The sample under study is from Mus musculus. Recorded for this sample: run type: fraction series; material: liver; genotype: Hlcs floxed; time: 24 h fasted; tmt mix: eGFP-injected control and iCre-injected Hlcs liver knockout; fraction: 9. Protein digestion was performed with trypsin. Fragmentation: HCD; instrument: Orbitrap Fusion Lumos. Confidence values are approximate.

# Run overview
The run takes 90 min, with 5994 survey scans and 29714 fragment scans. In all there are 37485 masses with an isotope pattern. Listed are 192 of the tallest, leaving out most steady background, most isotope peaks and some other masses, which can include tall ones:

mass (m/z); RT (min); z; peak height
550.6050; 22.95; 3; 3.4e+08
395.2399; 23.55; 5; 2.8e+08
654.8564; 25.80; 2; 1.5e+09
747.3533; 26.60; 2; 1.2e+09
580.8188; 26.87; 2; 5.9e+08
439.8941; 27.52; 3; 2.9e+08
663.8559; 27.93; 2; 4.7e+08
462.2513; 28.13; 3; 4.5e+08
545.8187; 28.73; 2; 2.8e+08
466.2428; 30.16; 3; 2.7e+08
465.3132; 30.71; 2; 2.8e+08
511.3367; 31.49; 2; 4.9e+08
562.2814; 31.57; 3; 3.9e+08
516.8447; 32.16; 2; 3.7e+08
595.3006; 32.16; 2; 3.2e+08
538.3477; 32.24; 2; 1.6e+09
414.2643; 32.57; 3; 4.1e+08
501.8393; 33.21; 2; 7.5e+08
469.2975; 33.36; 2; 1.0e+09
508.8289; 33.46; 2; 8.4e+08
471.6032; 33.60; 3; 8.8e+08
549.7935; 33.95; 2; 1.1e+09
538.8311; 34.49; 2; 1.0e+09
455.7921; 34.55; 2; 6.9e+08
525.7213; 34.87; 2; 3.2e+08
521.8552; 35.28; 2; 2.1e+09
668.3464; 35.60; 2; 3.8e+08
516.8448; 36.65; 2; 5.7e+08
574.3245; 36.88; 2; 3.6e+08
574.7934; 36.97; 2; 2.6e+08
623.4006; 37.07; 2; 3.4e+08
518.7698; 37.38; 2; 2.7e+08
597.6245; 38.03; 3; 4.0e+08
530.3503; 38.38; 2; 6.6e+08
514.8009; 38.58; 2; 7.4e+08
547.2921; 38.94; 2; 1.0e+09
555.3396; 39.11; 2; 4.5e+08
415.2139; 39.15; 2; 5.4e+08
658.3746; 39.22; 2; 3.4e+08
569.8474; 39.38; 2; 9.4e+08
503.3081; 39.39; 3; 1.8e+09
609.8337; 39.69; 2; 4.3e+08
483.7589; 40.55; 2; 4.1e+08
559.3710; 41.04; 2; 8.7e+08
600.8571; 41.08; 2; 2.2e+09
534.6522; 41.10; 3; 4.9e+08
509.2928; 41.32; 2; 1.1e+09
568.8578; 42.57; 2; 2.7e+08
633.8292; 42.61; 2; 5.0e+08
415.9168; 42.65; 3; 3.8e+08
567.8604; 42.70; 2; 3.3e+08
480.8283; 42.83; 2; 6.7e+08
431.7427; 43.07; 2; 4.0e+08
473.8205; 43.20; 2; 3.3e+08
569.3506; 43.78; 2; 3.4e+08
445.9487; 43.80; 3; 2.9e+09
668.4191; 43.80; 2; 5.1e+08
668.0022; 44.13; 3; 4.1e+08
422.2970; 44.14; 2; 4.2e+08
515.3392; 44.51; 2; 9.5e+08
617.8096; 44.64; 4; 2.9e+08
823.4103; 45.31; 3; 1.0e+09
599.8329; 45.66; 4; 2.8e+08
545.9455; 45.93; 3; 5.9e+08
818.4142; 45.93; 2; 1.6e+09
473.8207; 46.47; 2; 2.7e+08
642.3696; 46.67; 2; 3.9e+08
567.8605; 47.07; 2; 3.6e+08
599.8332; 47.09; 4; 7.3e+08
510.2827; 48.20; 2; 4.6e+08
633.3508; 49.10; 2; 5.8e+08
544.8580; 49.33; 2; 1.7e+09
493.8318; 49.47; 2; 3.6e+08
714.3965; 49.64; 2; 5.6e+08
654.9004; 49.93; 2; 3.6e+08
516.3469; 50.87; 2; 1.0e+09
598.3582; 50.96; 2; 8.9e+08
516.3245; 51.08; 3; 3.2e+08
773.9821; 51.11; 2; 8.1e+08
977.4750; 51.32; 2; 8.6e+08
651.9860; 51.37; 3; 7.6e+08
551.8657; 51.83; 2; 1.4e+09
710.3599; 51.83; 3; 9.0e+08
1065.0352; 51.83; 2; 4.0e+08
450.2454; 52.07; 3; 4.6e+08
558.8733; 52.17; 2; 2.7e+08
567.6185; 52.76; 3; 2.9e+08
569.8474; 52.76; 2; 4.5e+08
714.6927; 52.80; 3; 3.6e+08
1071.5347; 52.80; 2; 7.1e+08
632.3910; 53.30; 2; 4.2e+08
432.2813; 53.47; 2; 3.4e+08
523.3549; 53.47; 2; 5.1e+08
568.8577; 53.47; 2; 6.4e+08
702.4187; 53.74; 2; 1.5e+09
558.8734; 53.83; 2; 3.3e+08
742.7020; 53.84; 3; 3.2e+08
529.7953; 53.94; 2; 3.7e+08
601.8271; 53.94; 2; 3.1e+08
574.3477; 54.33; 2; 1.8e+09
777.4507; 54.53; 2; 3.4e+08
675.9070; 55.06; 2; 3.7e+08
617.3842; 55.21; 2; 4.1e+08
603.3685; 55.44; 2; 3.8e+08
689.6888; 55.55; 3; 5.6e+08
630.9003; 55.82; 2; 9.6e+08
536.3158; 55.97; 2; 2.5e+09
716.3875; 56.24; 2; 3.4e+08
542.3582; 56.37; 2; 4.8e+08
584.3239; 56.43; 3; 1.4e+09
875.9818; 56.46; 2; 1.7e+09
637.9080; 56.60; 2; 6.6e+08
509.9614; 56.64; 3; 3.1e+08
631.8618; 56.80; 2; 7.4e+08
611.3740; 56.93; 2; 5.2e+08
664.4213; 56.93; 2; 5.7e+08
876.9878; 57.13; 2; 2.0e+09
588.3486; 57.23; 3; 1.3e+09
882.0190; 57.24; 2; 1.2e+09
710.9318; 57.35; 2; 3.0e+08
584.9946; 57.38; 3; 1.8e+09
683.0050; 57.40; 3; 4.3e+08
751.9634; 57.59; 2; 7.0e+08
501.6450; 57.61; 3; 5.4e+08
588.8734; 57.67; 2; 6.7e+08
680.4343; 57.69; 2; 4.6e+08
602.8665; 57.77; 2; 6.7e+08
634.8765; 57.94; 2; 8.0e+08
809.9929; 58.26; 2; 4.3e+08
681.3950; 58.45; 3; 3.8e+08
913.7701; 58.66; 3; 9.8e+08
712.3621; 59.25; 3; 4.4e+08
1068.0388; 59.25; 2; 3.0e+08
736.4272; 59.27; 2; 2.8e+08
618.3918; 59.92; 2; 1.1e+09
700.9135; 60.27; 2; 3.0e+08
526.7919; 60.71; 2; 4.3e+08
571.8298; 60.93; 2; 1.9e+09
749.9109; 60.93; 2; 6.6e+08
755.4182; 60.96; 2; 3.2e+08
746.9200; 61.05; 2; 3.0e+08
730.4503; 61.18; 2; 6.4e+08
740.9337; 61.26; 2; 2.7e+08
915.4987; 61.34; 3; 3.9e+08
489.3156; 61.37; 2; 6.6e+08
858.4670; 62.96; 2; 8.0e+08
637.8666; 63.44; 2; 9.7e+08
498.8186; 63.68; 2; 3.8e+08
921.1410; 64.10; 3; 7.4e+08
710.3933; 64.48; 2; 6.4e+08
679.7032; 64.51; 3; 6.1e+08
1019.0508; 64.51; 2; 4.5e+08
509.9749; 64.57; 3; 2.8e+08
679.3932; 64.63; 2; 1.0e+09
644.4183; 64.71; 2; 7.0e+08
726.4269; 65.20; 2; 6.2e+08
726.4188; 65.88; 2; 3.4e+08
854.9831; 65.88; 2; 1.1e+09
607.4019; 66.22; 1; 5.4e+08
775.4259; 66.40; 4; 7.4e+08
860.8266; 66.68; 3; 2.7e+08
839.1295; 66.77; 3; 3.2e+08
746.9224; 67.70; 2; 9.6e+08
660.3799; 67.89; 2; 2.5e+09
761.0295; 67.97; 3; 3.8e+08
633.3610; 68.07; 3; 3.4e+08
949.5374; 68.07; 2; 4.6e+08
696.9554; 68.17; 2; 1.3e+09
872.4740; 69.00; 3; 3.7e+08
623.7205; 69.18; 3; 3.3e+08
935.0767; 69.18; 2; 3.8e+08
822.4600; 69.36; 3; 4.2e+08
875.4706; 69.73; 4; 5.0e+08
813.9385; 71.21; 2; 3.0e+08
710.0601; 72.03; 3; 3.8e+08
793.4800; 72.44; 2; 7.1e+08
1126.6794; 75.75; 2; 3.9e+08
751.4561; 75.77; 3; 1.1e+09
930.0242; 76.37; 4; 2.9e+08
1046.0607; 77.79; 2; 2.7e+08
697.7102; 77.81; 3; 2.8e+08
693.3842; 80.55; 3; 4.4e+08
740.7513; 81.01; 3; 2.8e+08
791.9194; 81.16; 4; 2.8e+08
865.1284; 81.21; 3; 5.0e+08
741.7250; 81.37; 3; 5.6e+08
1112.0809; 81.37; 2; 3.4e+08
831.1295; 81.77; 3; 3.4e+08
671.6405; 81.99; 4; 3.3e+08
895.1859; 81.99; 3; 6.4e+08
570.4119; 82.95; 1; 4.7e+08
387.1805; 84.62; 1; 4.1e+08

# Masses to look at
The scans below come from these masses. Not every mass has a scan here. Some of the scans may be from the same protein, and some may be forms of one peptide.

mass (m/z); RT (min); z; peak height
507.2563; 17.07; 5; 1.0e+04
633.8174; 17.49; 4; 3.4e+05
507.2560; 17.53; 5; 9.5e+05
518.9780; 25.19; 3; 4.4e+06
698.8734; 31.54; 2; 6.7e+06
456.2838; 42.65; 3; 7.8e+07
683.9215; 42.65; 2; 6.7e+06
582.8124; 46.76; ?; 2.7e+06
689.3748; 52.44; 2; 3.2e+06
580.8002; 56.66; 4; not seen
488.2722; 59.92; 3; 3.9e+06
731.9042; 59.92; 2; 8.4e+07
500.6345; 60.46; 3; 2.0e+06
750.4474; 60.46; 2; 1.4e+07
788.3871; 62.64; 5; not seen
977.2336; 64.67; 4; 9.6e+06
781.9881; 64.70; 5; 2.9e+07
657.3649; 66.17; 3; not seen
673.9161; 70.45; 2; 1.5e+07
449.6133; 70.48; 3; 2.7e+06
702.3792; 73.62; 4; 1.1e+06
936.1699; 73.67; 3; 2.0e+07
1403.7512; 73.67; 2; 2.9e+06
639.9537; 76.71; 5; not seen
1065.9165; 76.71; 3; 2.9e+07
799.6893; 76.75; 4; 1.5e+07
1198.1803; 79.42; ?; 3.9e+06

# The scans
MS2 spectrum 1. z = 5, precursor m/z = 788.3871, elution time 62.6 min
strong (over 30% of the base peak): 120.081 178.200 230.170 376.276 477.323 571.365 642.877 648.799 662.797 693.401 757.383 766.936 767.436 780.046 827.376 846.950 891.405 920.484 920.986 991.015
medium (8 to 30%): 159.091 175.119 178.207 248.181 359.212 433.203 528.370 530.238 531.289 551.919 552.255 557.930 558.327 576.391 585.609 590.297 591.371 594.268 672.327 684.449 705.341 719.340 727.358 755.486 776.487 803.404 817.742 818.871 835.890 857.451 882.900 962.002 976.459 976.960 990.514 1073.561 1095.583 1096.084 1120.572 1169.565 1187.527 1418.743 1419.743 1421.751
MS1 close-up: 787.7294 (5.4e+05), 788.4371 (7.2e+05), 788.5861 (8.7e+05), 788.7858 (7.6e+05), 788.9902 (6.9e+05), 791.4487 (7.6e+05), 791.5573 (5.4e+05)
Possible sequences:
1. [TMT6plex]-EGSSHNW[Dioxidation]QHITDQIGM[Oxidation]FC[Carbamidomethyl]FTGLK[TMT6plex]PEQVER [fairly high, 85%]
Peak labels: whole tag 230.170, y13++ iso1 920.986, b9++ 662.797, y11++ iso1 767.436, y6 757.383, b13++ 891.405, b12++ 827.376, y11++ 766.936, y10++ 693.401, y12++ 846.950, y13++ 920.484, imm. F 120.081, y9++ 642.877, b8++ 594.268, b10++ 719.340, b8 1187.527, b15++ iso1 976.960, y1 175.119, imm. W 159.091, b7++ 530.238, y27^5 705.341, b15++ 976.459, b4 590.297, y4 531.289, int GLK[TMT6plex] 528.370, b1 359.212, b13-NH3++ 882.900, b5 727.358, b12+++ 551.919

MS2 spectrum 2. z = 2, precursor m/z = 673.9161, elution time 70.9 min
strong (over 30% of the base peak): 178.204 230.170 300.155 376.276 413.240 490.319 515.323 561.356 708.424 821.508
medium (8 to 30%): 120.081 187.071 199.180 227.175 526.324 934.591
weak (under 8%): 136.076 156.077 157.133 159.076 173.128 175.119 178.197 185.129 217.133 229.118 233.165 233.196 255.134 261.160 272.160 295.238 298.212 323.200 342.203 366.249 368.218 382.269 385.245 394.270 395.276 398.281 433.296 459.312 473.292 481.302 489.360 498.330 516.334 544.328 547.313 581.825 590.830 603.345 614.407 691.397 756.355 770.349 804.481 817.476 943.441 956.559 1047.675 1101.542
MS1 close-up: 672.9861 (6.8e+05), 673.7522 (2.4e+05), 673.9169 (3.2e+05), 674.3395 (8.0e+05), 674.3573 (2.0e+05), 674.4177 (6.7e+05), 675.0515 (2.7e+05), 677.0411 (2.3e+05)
Possible sequences:
1. DAIILIFANK[TMT6plex] [fairly high, 95%]
Peak labels: b3 300.155, y4 708.424, y3 561.356, b4 413.240, whole tag 230.170, y5 821.508, y2 490.319, y1 376.276, y6 934.591, imm. F 120.081, int II 227.175, b2 187.071, int II-CO 199.180, b5 526.324, a3 272.160, a2 159.076, a4 385.245, y7 1047.675, y2-NH3 473.292, int IF-CO 233.165, y4-NH3 691.397, int AII 298.212, int AI-CO 157.133, a5 498.330, int IF 261.160, int AI 185.129, y5-NH3 804.481, y3-NH3 544.328

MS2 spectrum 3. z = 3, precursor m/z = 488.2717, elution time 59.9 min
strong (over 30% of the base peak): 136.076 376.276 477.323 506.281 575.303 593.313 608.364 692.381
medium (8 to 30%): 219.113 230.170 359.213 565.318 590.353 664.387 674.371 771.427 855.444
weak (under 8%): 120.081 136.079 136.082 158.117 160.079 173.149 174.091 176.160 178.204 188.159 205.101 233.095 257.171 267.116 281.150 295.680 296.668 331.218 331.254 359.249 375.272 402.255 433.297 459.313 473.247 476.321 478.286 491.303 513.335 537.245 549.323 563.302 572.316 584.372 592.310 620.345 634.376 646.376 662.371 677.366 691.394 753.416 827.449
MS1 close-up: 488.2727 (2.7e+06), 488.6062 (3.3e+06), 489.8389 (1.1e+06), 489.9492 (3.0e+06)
Possible sequences:
1. [TMT6plex]-EFSVYMTK[TMT6plex] [high, 99%]
Peak labels: b3 593.313, imm. Y 136.076, y2 477.323, b4 692.381, y1 376.276, y3 608.364, b3-H2O 575.303, b2 506.281, a4 664.387, b1 359.213, whole tag 230.170, a3 565.318, b5 855.444, b4-H2O 674.371, y3-H2O 590.353, y4 771.427, a2 478.286, a5 827.449, a1 331.218, y4-H2O 753.416, y2-H2O 459.313, imm. F 120.081, y3-H2O++ 295.680, int MT-CO 205.101, int MT 233.095, y1-NH3 359.249

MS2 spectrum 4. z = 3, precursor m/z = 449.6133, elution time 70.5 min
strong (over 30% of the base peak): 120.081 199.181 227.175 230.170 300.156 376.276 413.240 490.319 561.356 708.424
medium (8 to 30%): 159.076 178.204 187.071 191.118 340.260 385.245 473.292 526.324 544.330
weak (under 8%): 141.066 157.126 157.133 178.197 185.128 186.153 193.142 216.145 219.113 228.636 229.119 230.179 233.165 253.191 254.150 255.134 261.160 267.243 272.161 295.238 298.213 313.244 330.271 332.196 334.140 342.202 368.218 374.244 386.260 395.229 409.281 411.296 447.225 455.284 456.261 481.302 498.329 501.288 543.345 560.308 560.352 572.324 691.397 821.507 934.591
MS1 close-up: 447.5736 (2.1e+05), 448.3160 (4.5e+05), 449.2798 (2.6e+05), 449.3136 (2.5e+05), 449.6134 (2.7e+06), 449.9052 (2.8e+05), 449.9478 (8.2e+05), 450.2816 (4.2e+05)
Same neutral mass as scan 2, in a different charge state and at about the same time. Recurring here: scan 2's b4, b5, y1, y2, y3, y4, y5 and y6.
Possible sequences:
1. DAIILIFANK[TMT6plex] [fairly high, 95%]
Peak labels: imm. F 120.081, b3 300.156, y2 490.319, y3 561.356, b4 413.240, whole tag 230.170, y1 376.276, int II 227.175, int II-CO 199.181, y4 708.424, a2 159.076, y2-NH3 473.292, b2 187.071, b5 526.324, int IIL 340.260, int FA-CO 191.118, a4 385.245, y3-NH3 544.330, a3 272.161, int IF-CO 233.165, y5 821.507, int FA 219.113, a5 498.329, y4-NH3 691.397, int AII 298.213, int IF 261.160, int IFA 332.196, int LIF 374.244, y6 934.591, int AI 185.128, int AI-CO 157.133, y3-H2O 543.345, b4-H2O 395.229, int AIIL 411.296

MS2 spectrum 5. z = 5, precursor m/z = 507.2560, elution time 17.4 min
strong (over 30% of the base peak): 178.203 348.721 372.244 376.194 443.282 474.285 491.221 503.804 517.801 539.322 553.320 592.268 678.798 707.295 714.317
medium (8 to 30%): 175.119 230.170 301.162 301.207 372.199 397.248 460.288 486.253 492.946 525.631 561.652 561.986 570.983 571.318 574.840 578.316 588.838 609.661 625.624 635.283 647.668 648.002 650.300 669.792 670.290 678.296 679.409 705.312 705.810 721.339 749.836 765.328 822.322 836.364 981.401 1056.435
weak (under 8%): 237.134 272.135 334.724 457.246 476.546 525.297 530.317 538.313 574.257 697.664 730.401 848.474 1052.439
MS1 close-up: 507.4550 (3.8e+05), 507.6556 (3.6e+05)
Possible sequences:
1. [TMT6plex]-AAAPRPPGSAASGRPHDDTDSNR [high, 99%]
Peak labels: b9++ 517.801, y3 376.194, y12++ 678.798, b10++ 553.320, b8++ 474.285, y5 592.268, y13++ 714.317, y4 491.221, b3 443.282, y6 707.295, b2 372.244, b5++ 348.721, y9 1056.435, b11++ 588.838, y11++ 635.283, b18+++ iso1 648.002, b5-NH3 679.409, y1 175.119, y7 822.322, int SGR 301.162, b1 301.207, b18+++ 647.668, y12-NH3++ 670.290, b16+++ iso1 571.318, y12-H2O++ 669.792, b14+++ 492.946, y13-NH3++ 705.810, b16+++ 570.983, b15+++ iso1 525.631, whole tag 230.170, y13-H2O++ 705.312, b6++ 397.248, y14++ 749.836, int ASGR 372.199, y2-NH3 272.135, b14-NH3++ 730.401, y13+++ 476.546, b15+++ 525.297, y5-H2O 574.257

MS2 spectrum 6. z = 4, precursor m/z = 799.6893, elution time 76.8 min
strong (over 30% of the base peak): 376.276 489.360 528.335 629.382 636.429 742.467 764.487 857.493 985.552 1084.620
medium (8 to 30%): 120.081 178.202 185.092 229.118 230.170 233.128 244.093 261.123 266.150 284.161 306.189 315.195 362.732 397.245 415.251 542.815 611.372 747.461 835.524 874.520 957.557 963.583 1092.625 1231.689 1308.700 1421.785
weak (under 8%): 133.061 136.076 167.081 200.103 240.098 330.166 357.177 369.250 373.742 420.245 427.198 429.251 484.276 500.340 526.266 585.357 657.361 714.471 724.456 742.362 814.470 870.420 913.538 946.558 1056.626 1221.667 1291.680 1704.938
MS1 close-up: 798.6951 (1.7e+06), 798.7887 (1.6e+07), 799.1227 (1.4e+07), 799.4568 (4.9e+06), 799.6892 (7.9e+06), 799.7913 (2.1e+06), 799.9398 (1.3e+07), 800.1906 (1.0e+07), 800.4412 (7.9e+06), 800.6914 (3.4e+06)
Possible sequences:
1. [TMT6plex]-GQLTIDQVFPYPSVLSEEQAQFLK[TMT6plex] [high, 99%]
Peak labels: b7 985.552, b4 629.382, b6 857.493, y1 376.276, y3 636.429, y2 489.360, b8 1084.620, b5 742.467, b3 528.335, y4 764.487, y5 835.524, imm. F 120.081, b4-H2O 611.372, b9 1231.689, y9 1308.700, int PSV 284.161, int PY-CO 233.128, int PSV-H2O 266.150, b2 415.251, y10 1421.785, int DQ 244.093, whole tag 230.170, a7 957.557, y7 1092.625, y6 963.583, y4-NH3 747.461, int PY 261.123, int PSVL 397.245, int ID 229.118, int PS 185.092, y8 1221.667, int PYPSVL 657.361, int PS-H2O 167.081, a8 1056.626, imm. Y 136.076, y6-NH3 946.558, int IDQ 357.177, int PSVLS 484.276, a3 500.340, int QA 200.103, int TID 330.166, a5 714.471, b5-H2O 724.456, y13 1704.938, y9-NH3 1291.680

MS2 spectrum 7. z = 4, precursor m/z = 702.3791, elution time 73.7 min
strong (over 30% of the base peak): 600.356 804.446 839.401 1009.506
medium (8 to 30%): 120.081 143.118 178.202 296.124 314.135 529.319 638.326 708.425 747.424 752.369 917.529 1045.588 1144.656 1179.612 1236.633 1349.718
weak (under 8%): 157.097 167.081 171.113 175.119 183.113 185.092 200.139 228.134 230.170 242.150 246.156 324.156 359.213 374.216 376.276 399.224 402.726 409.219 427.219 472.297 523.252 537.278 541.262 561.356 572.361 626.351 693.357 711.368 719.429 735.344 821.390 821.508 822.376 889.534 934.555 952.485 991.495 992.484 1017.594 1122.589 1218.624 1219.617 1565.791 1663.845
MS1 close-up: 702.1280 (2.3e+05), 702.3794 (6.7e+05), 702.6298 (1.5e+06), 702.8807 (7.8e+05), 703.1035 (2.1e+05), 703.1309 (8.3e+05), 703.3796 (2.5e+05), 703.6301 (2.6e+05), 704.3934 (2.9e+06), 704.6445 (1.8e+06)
Possible sequences:
1. [TMT6plex]-ELGAFGLQVPSELGGLGLSNTQYAR [high, 99%]
Peak labels: b6 804.446, b4 600.356, y7 839.401, y9 1009.506, b7 917.529, b8 1045.588, y12 1236.633, b5 747.424, imm. F 120.081, b9 1144.656, int PSE 314.135, y6 752.369, b3 529.319, int PSE-H2O 296.124, y5 638.326, y11 1179.612, y13 1349.718, int LG-CO 143.118, a7 889.534, y1 175.119, y3 409.219, y8 952.485, y4 537.278, b1 359.213, y7-NH3 822.376, b2 472.297, int PS 185.092, a4 572.361, y9-NH3 992.484, y10 1122.589, whole tag 230.170, int PS-H2O 167.081, a5 719.429, int PSEL 427.219, int LG 171.113, y12-NH3 1219.617, y15 1565.791, int PS-CO 157.097, y2 246.156, y12-H2O 1218.624, a8 1017.594, int PSELGG 541.262, y9-H2O 991.495, int LQ 242.150, y6-NH3 735.344, int QV-CO 200.139, y7-H2O 821.390, int QV 228.134

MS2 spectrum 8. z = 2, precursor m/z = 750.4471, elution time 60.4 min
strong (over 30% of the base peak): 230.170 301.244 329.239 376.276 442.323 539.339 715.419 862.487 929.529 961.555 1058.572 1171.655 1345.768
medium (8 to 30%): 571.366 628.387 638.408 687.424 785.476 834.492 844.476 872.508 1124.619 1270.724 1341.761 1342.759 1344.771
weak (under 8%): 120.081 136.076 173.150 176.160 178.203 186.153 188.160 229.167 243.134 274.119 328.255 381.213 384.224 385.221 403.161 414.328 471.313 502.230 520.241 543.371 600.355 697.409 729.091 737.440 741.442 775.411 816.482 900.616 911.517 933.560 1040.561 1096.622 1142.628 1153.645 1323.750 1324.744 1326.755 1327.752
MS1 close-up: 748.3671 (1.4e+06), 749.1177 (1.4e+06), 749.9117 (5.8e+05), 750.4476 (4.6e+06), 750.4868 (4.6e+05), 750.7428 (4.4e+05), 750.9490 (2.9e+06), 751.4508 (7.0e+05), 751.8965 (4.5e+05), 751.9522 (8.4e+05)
Possible sequences:
1. [TMT6plex]-VIEGSFVYK[TMT6plex] [high, 99%]
Peak labels: whole tag 230.170, b1 329.239, y2 539.339, y8 1171.655, b6 862.487, b7 961.555, y6 929.529, a1 301.244, y1 376.276, y7 1058.572, b5 715.419, b2 442.323, b3 571.366, y3 638.408, a6 834.492, y4 785.476, b8 1124.619, b4 628.387, y5 872.508, b6-H2O 844.476, a5 687.424, a7 933.560, a2 414.328, a3 543.371, b5-H2O 697.409, y7-H2O 1040.561, precursor-H2O++ 741.442, a8 1096.622, imm. F 120.081, imm. Y 136.076, y8-H2O 1153.645, int IE 243.134, y6-H2O 911.517

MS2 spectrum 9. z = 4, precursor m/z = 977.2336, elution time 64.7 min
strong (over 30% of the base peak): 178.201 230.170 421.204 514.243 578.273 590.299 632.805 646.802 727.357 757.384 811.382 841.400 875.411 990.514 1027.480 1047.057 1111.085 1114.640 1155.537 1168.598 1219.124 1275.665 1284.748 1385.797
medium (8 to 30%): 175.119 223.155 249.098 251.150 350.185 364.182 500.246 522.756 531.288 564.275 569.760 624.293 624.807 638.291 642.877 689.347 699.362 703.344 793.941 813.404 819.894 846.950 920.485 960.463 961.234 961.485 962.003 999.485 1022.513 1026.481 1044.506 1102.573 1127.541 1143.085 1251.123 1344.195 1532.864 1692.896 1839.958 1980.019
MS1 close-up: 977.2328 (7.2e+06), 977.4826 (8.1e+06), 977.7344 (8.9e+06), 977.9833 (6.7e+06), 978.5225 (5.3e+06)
Relative to scan 1, this peptide measures about 31.99 Da lighter. Shared peaks include that scan's b4, b5, y1, y4, y6, y9++, y12++ and y13++. Shifted by that mass, divided by the ion's charge: that scan's b7++ to 514.243, b8 to 1155.537, b8++ to 578.273, b9++ to 646.802, b10++ to 703.344.
Possible sequences:
1. [TMT6plex]-EGSSHNWQHITDQIGM[Oxidation]FC[Carbamidomethyl]FTGLK[TMT6plex]PEQVER [high, 99%]
Peak labels: b6++ 421.204, b8 1155.537, y6 757.384, y15-CH4SO++ 990.514, b9++ 646.802, y19-CH4SO++ 1219.124, b8++ 578.273, b6 841.400, b12++ 811.382, b5 727.357, b4 590.299, b7 1027.480, b7++ 514.243, b13++ 875.411, y9 1284.748, y17-CH4SO++ 1111.085, whole tag 230.170, y10 1385.797, y7 1114.640, y1 175.119, y15-CH4SO 1980.019, precursor-CH4SO++++ 961.234, y4 531.288, b5++ 364.182, a7 999.485, y12 1692.896, y19++ 1251.123, b8-NH3++ 569.760, b10++ 703.344, a8 1127.541, int HI-CO 223.155, y11 1532.864, y15++ 1022.513, y13++ 920.485, b15++ 960.463, int HI 251.150, y9++ 642.877, b9-NH3++ 638.291, y12++ 846.950, y13 1839.958, y17++ 1143.085, a6 813.404, precursor-CH4SO++++ iso1 961.485, a5 699.362

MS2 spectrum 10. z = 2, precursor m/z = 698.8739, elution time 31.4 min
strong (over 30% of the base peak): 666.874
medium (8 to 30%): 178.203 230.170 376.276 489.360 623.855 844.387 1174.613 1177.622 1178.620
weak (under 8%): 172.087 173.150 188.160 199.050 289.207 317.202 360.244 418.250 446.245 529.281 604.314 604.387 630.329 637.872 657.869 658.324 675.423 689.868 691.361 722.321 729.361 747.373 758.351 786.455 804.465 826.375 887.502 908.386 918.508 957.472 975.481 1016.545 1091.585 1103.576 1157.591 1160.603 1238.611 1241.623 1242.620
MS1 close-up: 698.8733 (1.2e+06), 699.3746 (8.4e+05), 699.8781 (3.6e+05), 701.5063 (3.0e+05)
Possible sequences:
1. [TMT6plex]-SEM[Oxidation]EADIK[TMT6plex] [high, 99%]
Peak labels: precursor-CH4SO++ 666.874, b6-CH4SO 844.387, y2 489.360, whole tag 230.170, y1 376.276, a2 418.250, b7-CH4SO 957.472, y4 675.423, b4-CH4SO 658.324, b2 446.245, y6-CH4SO 887.502, b6 908.386, y5 804.465, y7-CH4SO 1016.545, y3 604.387, b1 317.202, b5-CH4SO 729.361, a1 289.207, b3-CH4SO 529.281, y5-H2O 786.455, b4 722.321, precursor-H2O++ 689.868

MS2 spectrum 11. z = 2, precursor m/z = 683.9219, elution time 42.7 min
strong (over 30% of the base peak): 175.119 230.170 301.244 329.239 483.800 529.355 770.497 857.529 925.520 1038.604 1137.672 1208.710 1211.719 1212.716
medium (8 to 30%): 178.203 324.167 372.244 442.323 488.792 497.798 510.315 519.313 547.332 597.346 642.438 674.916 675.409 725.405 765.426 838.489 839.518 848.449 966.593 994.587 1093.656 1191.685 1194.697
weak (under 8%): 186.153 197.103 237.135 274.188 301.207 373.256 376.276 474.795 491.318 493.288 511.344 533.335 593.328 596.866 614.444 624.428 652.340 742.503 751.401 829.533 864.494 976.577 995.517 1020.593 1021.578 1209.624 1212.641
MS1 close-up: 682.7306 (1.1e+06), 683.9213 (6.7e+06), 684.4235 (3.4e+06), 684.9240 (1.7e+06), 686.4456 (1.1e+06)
Possible sequences:
1. [TMT6plex]-VLSIQSHVVR [high, 99%]
Peak labels: y9 1038.604, whole tag 230.170, b6 857.529, y8 925.520, b1 329.239, b5 770.497, a1 301.244, y1 175.119, b3 529.355, b7++ 497.798, b2 442.323, b6-H2O 839.518, b4 642.438, b7 994.587, b7-H2O++ 488.792, b8++ 547.332, precursor-NH3++ 675.409, y6 725.405, y7 838.489, y5 597.346, int SHV 324.167, precursor-H2O++ 674.916, b8 1093.656, a7 966.593, y4 510.315, y2 274.188, b3-H2O 511.344, int HV 237.135, y9-NH3 1021.578, b7-H2O 976.577, b9++ 596.866, a6 829.533, b4-H2O 624.428, y4-NH3 493.288, y9-H2O 1020.593, a5 742.503, a4 614.444, y3 373.256

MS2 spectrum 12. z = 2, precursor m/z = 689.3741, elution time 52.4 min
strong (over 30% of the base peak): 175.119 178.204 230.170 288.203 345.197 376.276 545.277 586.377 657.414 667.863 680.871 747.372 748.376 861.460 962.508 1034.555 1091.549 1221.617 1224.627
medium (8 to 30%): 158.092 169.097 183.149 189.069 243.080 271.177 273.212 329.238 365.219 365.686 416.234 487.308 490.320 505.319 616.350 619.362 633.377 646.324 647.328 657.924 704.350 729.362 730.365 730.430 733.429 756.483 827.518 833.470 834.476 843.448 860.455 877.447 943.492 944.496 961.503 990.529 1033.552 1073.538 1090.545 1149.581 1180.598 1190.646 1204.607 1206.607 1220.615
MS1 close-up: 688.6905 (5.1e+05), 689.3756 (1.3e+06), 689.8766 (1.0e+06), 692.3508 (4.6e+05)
Possible sequences:
1. [TMT6plex]-DAETTLTELR [high, 99%]
Peak labels: y2 288.203, whole tag 230.170, y1 175.119, b5 747.372, b1 345.197, b3 545.277, y8 962.508, y8-H2O 944.496, y7 833.470, y9 1033.552, y1-NH3 158.092, b5-H2O 729.362, b4 646.324, y2-NH3 271.177, b6 860.455, b8 1090.545, b7 961.503, b2 416.234, b7-H2O 943.492

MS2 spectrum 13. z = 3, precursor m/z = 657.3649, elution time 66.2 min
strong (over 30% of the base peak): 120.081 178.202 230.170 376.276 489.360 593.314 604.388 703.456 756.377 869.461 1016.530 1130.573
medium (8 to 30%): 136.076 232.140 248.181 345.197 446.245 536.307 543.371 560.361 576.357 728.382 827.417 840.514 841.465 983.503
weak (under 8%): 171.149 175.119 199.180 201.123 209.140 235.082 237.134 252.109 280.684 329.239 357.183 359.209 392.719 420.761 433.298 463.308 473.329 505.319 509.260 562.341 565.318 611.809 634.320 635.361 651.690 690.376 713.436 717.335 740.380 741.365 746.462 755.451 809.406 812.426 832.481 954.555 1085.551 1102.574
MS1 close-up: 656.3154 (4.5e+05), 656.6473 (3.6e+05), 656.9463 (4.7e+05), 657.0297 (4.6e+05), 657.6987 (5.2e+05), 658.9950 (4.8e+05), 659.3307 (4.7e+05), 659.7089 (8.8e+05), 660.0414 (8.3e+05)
Possible sequences:
1. [TMT6plex]-DTFYIFNHVDIK[TMT6plex] [high, 99%]
Peak labels: b4 756.377, y1 376.276, b5 869.461, y3 604.388, whole tag 230.170, y2 489.360, b3 593.314, imm. F 120.081, y4 703.456, b7 1130.573, b6 1016.530, imm. Y 136.076, a4 728.382, a5 841.465, b2 446.245, b1 345.197, y5 840.514, b8++ 634.320, int HV 237.134, a3 565.318, int HV-CO 209.140, b10++ 741.365, precursor-NH3+++ 651.690, y5++ 420.761, y6 954.555, a7 1102.574, int NH 252.109

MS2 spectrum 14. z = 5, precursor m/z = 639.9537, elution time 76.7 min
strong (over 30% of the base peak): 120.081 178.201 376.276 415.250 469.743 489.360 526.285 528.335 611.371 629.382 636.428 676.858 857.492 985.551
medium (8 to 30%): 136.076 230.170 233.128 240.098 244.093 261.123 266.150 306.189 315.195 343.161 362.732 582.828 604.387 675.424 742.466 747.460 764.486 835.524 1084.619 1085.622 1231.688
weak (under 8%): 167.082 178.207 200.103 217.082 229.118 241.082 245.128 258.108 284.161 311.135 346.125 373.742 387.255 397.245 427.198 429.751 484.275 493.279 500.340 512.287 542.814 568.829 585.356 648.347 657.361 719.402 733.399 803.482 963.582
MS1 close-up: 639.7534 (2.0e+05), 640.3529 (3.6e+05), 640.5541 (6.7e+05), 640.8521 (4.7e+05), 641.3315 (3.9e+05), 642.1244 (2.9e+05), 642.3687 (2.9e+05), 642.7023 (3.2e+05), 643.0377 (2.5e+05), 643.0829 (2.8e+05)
The same neutral mass as scan 6, in a different charge state and at about the same time. Recurring here: that scan's b8, b9, y1, y2, y3, y4, y5 and y6.
Possible sequences:
1. [TMT6plex]-GQLTIDQVFPYPSVLSEEQAQFLK[TMT6plex] [high, 99%]
Peak labels: y1 376.276, y2 489.360, b4 629.382, y3 636.428, b7 985.551, b3 528.335, imm. F 120.081, b2 415.250, b4-H2O 611.371, b6 857.492, b5 742.466, y4 764.486, int DQ 244.093, b9 1231.688, b8 iso1 1085.622, whole tag 230.170, y5 835.524, b8 1084.619, imm. Y 136.076, int PY-CO 233.128, y4-NH3 747.460, int PY 261.123, int EQ-H2O 240.098, int PSV-H2O 266.150, int DQV 343.161, a3 500.340, int PSV 284.161, int ID 229.118, a2 387.255, int QA 200.103, int SE 217.082, int PYPSVL 657.361, int PSVL 397.245, int SEE 346.125, int EQ 258.108, y6 963.582, int FP 245.128, int PSVLS 484.275

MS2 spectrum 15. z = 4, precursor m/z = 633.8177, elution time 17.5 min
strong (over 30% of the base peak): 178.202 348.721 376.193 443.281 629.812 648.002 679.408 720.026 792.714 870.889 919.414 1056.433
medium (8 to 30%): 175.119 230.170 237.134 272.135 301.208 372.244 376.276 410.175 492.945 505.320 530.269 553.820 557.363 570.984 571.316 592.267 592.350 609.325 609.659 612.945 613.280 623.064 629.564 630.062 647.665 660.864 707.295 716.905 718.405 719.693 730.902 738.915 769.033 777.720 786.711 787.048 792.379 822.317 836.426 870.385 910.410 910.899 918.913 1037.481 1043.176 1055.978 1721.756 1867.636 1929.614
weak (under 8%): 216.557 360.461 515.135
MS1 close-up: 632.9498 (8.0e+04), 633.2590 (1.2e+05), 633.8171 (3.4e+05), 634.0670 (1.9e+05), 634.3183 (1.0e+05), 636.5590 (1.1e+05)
Same neutral mass as scan 5, at another charge and at about the same time. The peaks in common include scan 5's b16+++, b18+++, y1, y3, y5, y6, y7 and y9.
Possible sequences:
1. [TMT6plex]-AAAPRPPGSAASGRPHDDTDSNR [high, 99%]
Peak labels: y3 376.193, b3 443.281, y9 1056.433, b5-NH3 679.408, b5++ 348.721, b22+++ iso1 787.048, whole tag 230.170, y5 592.267, y6 707.295, y1 175.119, y18++ 918.913, y18+++ iso1 613.280, b17+++ iso1 609.659, b2 372.244, precursor-NH3++++ 629.564, b14+++ 492.945, b20+++ 719.693, b17+++ 609.325, b1 301.208, y17++ 870.385, y18+++ 612.945, b22+++ 786.711, b13++ 660.864, y7 822.317, y17-H2O 1721.756, b18+++ 647.665, y2-NH3 272.135, b14++ 738.915, b16+++ 570.984

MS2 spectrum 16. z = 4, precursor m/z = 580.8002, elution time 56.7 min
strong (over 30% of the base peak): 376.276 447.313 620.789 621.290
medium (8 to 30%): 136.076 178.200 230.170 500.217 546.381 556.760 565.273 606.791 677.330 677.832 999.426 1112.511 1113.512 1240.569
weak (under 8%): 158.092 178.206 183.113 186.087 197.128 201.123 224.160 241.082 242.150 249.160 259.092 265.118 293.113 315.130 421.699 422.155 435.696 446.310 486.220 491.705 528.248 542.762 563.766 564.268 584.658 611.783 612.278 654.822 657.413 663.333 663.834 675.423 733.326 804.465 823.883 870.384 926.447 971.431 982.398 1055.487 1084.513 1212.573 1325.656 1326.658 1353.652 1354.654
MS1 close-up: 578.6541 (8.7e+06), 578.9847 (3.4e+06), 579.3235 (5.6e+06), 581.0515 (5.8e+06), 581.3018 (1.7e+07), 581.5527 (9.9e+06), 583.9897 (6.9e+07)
Possible sequences:
1. NAEFDRHEIQIYEEVAK[TMT6plex] [high, 99%]
Peak labels: y2 447.313, b10++ iso1 621.290, b10++ 620.789, y1 376.276, imm. Y 136.076, b8++ 500.217, b9++ 556.760, y3 546.381, b8 999.426, b11++ iso1 677.832, b11++ 677.330, b9 iso1 1113.512, b9 1112.511, whole tag 230.170, b10 1240.569, b10-NH3++ 612.278, y4 675.423, a2 158.092, b2 186.087, b7 870.384, int YE 293.113, b6 733.326, a11 iso1 1326.658, b3 315.130, int IQ 242.150, a11 1325.656, b7++ 435.696, int EE-H2O 241.082, a10 1212.573, int YEE 422.155, b11 iso1 1354.654, y5 804.465, b8-NH3++ 491.705, int EE 259.092, a8 971.431, int YE-CO 265.118, b11 1353.652, y2++ 224.160, y4-H2O 657.413, b10-H2O++ 611.783, a9 1084.513, b8-NH3 982.398

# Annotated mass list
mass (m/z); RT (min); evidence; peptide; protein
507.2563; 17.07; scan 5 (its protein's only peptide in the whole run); [TMT6plex]-AAAPRPPGSAASGRPHDDTDSNR; Wipf2 (rests on one peptide)
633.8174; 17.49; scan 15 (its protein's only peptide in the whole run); [TMT6plex]-AAAPRPPGSAASGRPHDDTDSNR; Wipf2 (rests on one peptide)
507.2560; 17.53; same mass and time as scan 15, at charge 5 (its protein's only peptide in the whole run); [TMT6plex]-AAAPRPPGSAASGRPHDDTDSNR; Wipf2 (rests on one peptide)
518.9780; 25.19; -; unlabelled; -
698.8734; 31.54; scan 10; [TMT6plex]-SEM[Oxidation]EADIK[TMT6plex]; Pals2
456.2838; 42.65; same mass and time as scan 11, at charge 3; [TMT6plex]-VLSIQSHVVR; Pdxk
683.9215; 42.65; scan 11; [TMT6plex]-VLSIQSHVVR; Pdxk
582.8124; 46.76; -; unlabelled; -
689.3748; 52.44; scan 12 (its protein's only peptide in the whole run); [TMT6plex]-DAETTLTELR; Krt18 (or a close relative) (rests on one peptide)
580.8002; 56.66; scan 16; NAEFDRHEIQIYEEVAK[TMT6plex]; Pals2
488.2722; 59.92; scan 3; [TMT6plex]-EFSVYMTK[TMT6plex]; Got2
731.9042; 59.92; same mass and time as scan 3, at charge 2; [TMT6plex]-EFSVYMTK[TMT6plex]; Got2
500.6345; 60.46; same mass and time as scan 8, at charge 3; [TMT6plex]-VIEGSFVYK[TMT6plex]; Gdi2
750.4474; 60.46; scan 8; [TMT6plex]-VIEGSFVYK[TMT6plex]; Gdi2
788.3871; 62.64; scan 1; [TMT6plex]-EGSSHNW[Dioxidation]QHITDQIGM[Oxidation]FC[Carbamidomethyl]FTGLK[TMT6plex]PEQVER; Got2
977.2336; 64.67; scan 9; [TMT6plex]-EGSSHNWQHITDQIGM[Oxidation]FC[Carbamidomethyl]FTGLK[TMT6plex]PEQVER; Got2
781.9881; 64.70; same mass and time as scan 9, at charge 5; [TMT6plex]-EGSSHNWQHITDQIGM[Oxidation]FC[Carbamidomethyl]FTGLK[TMT6plex]PEQVER; Got2
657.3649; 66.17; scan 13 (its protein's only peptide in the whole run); [TMT6plex]-DTFYIFNHVDIK[TMT6plex]; Tm9sf2 (rests on one peptide)
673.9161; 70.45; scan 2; DAIILIFANK[TMT6plex]; Arf6 (or a close relative)
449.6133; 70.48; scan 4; DAIILIFANK[TMT6plex]; Arf6 (or a close relative)
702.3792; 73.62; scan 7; [TMT6plex]-ELGAFGLQVPSELGGLGLSNTQYAR; Acadvl
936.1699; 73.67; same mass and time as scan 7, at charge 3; [TMT6plex]-ELGAFGLQVPSELGGLGLSNTQYAR; Acadvl
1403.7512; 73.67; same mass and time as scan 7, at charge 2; [TMT6plex]-ELGAFGLQVPSELGGLGLSNTQYAR; Acadvl
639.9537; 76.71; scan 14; [TMT6plex]-GQLTIDQVFPYPSVLSEEQAQFLK[TMT6plex]; Acadvl
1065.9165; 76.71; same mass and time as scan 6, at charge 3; [TMT6plex]-GQLTIDQVFPYPSVLSEEQAQFLK[TMT6plex]; Acadvl
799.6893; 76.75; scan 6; [TMT6plex]-GQLTIDQVFPYPSVLSEEQAQFLK[TMT6plex]; Acadvl
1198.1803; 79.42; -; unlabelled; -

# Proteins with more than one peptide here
- Scans 1, 3 and 9: 2 peptides of Aspartate aminotransferase, mitochondrial (Got2, P05202). These scans cover residues 365-393 and 397-404 of its 430 residues.
- Scans 6, 7 and 14: 2 peptides of Very long-chain specific acyl-CoA dehydrogenase, mitochondrial (Acadvl, P50544). These scans cover residues 81-104 and 139-163 of its 656 residues.
- Scans 10 and 16: 2 peptides of Protein PALS2 (Pals2, Q9JLB0). These scans cover residues 329-345 and 406-413 of its 553 residues.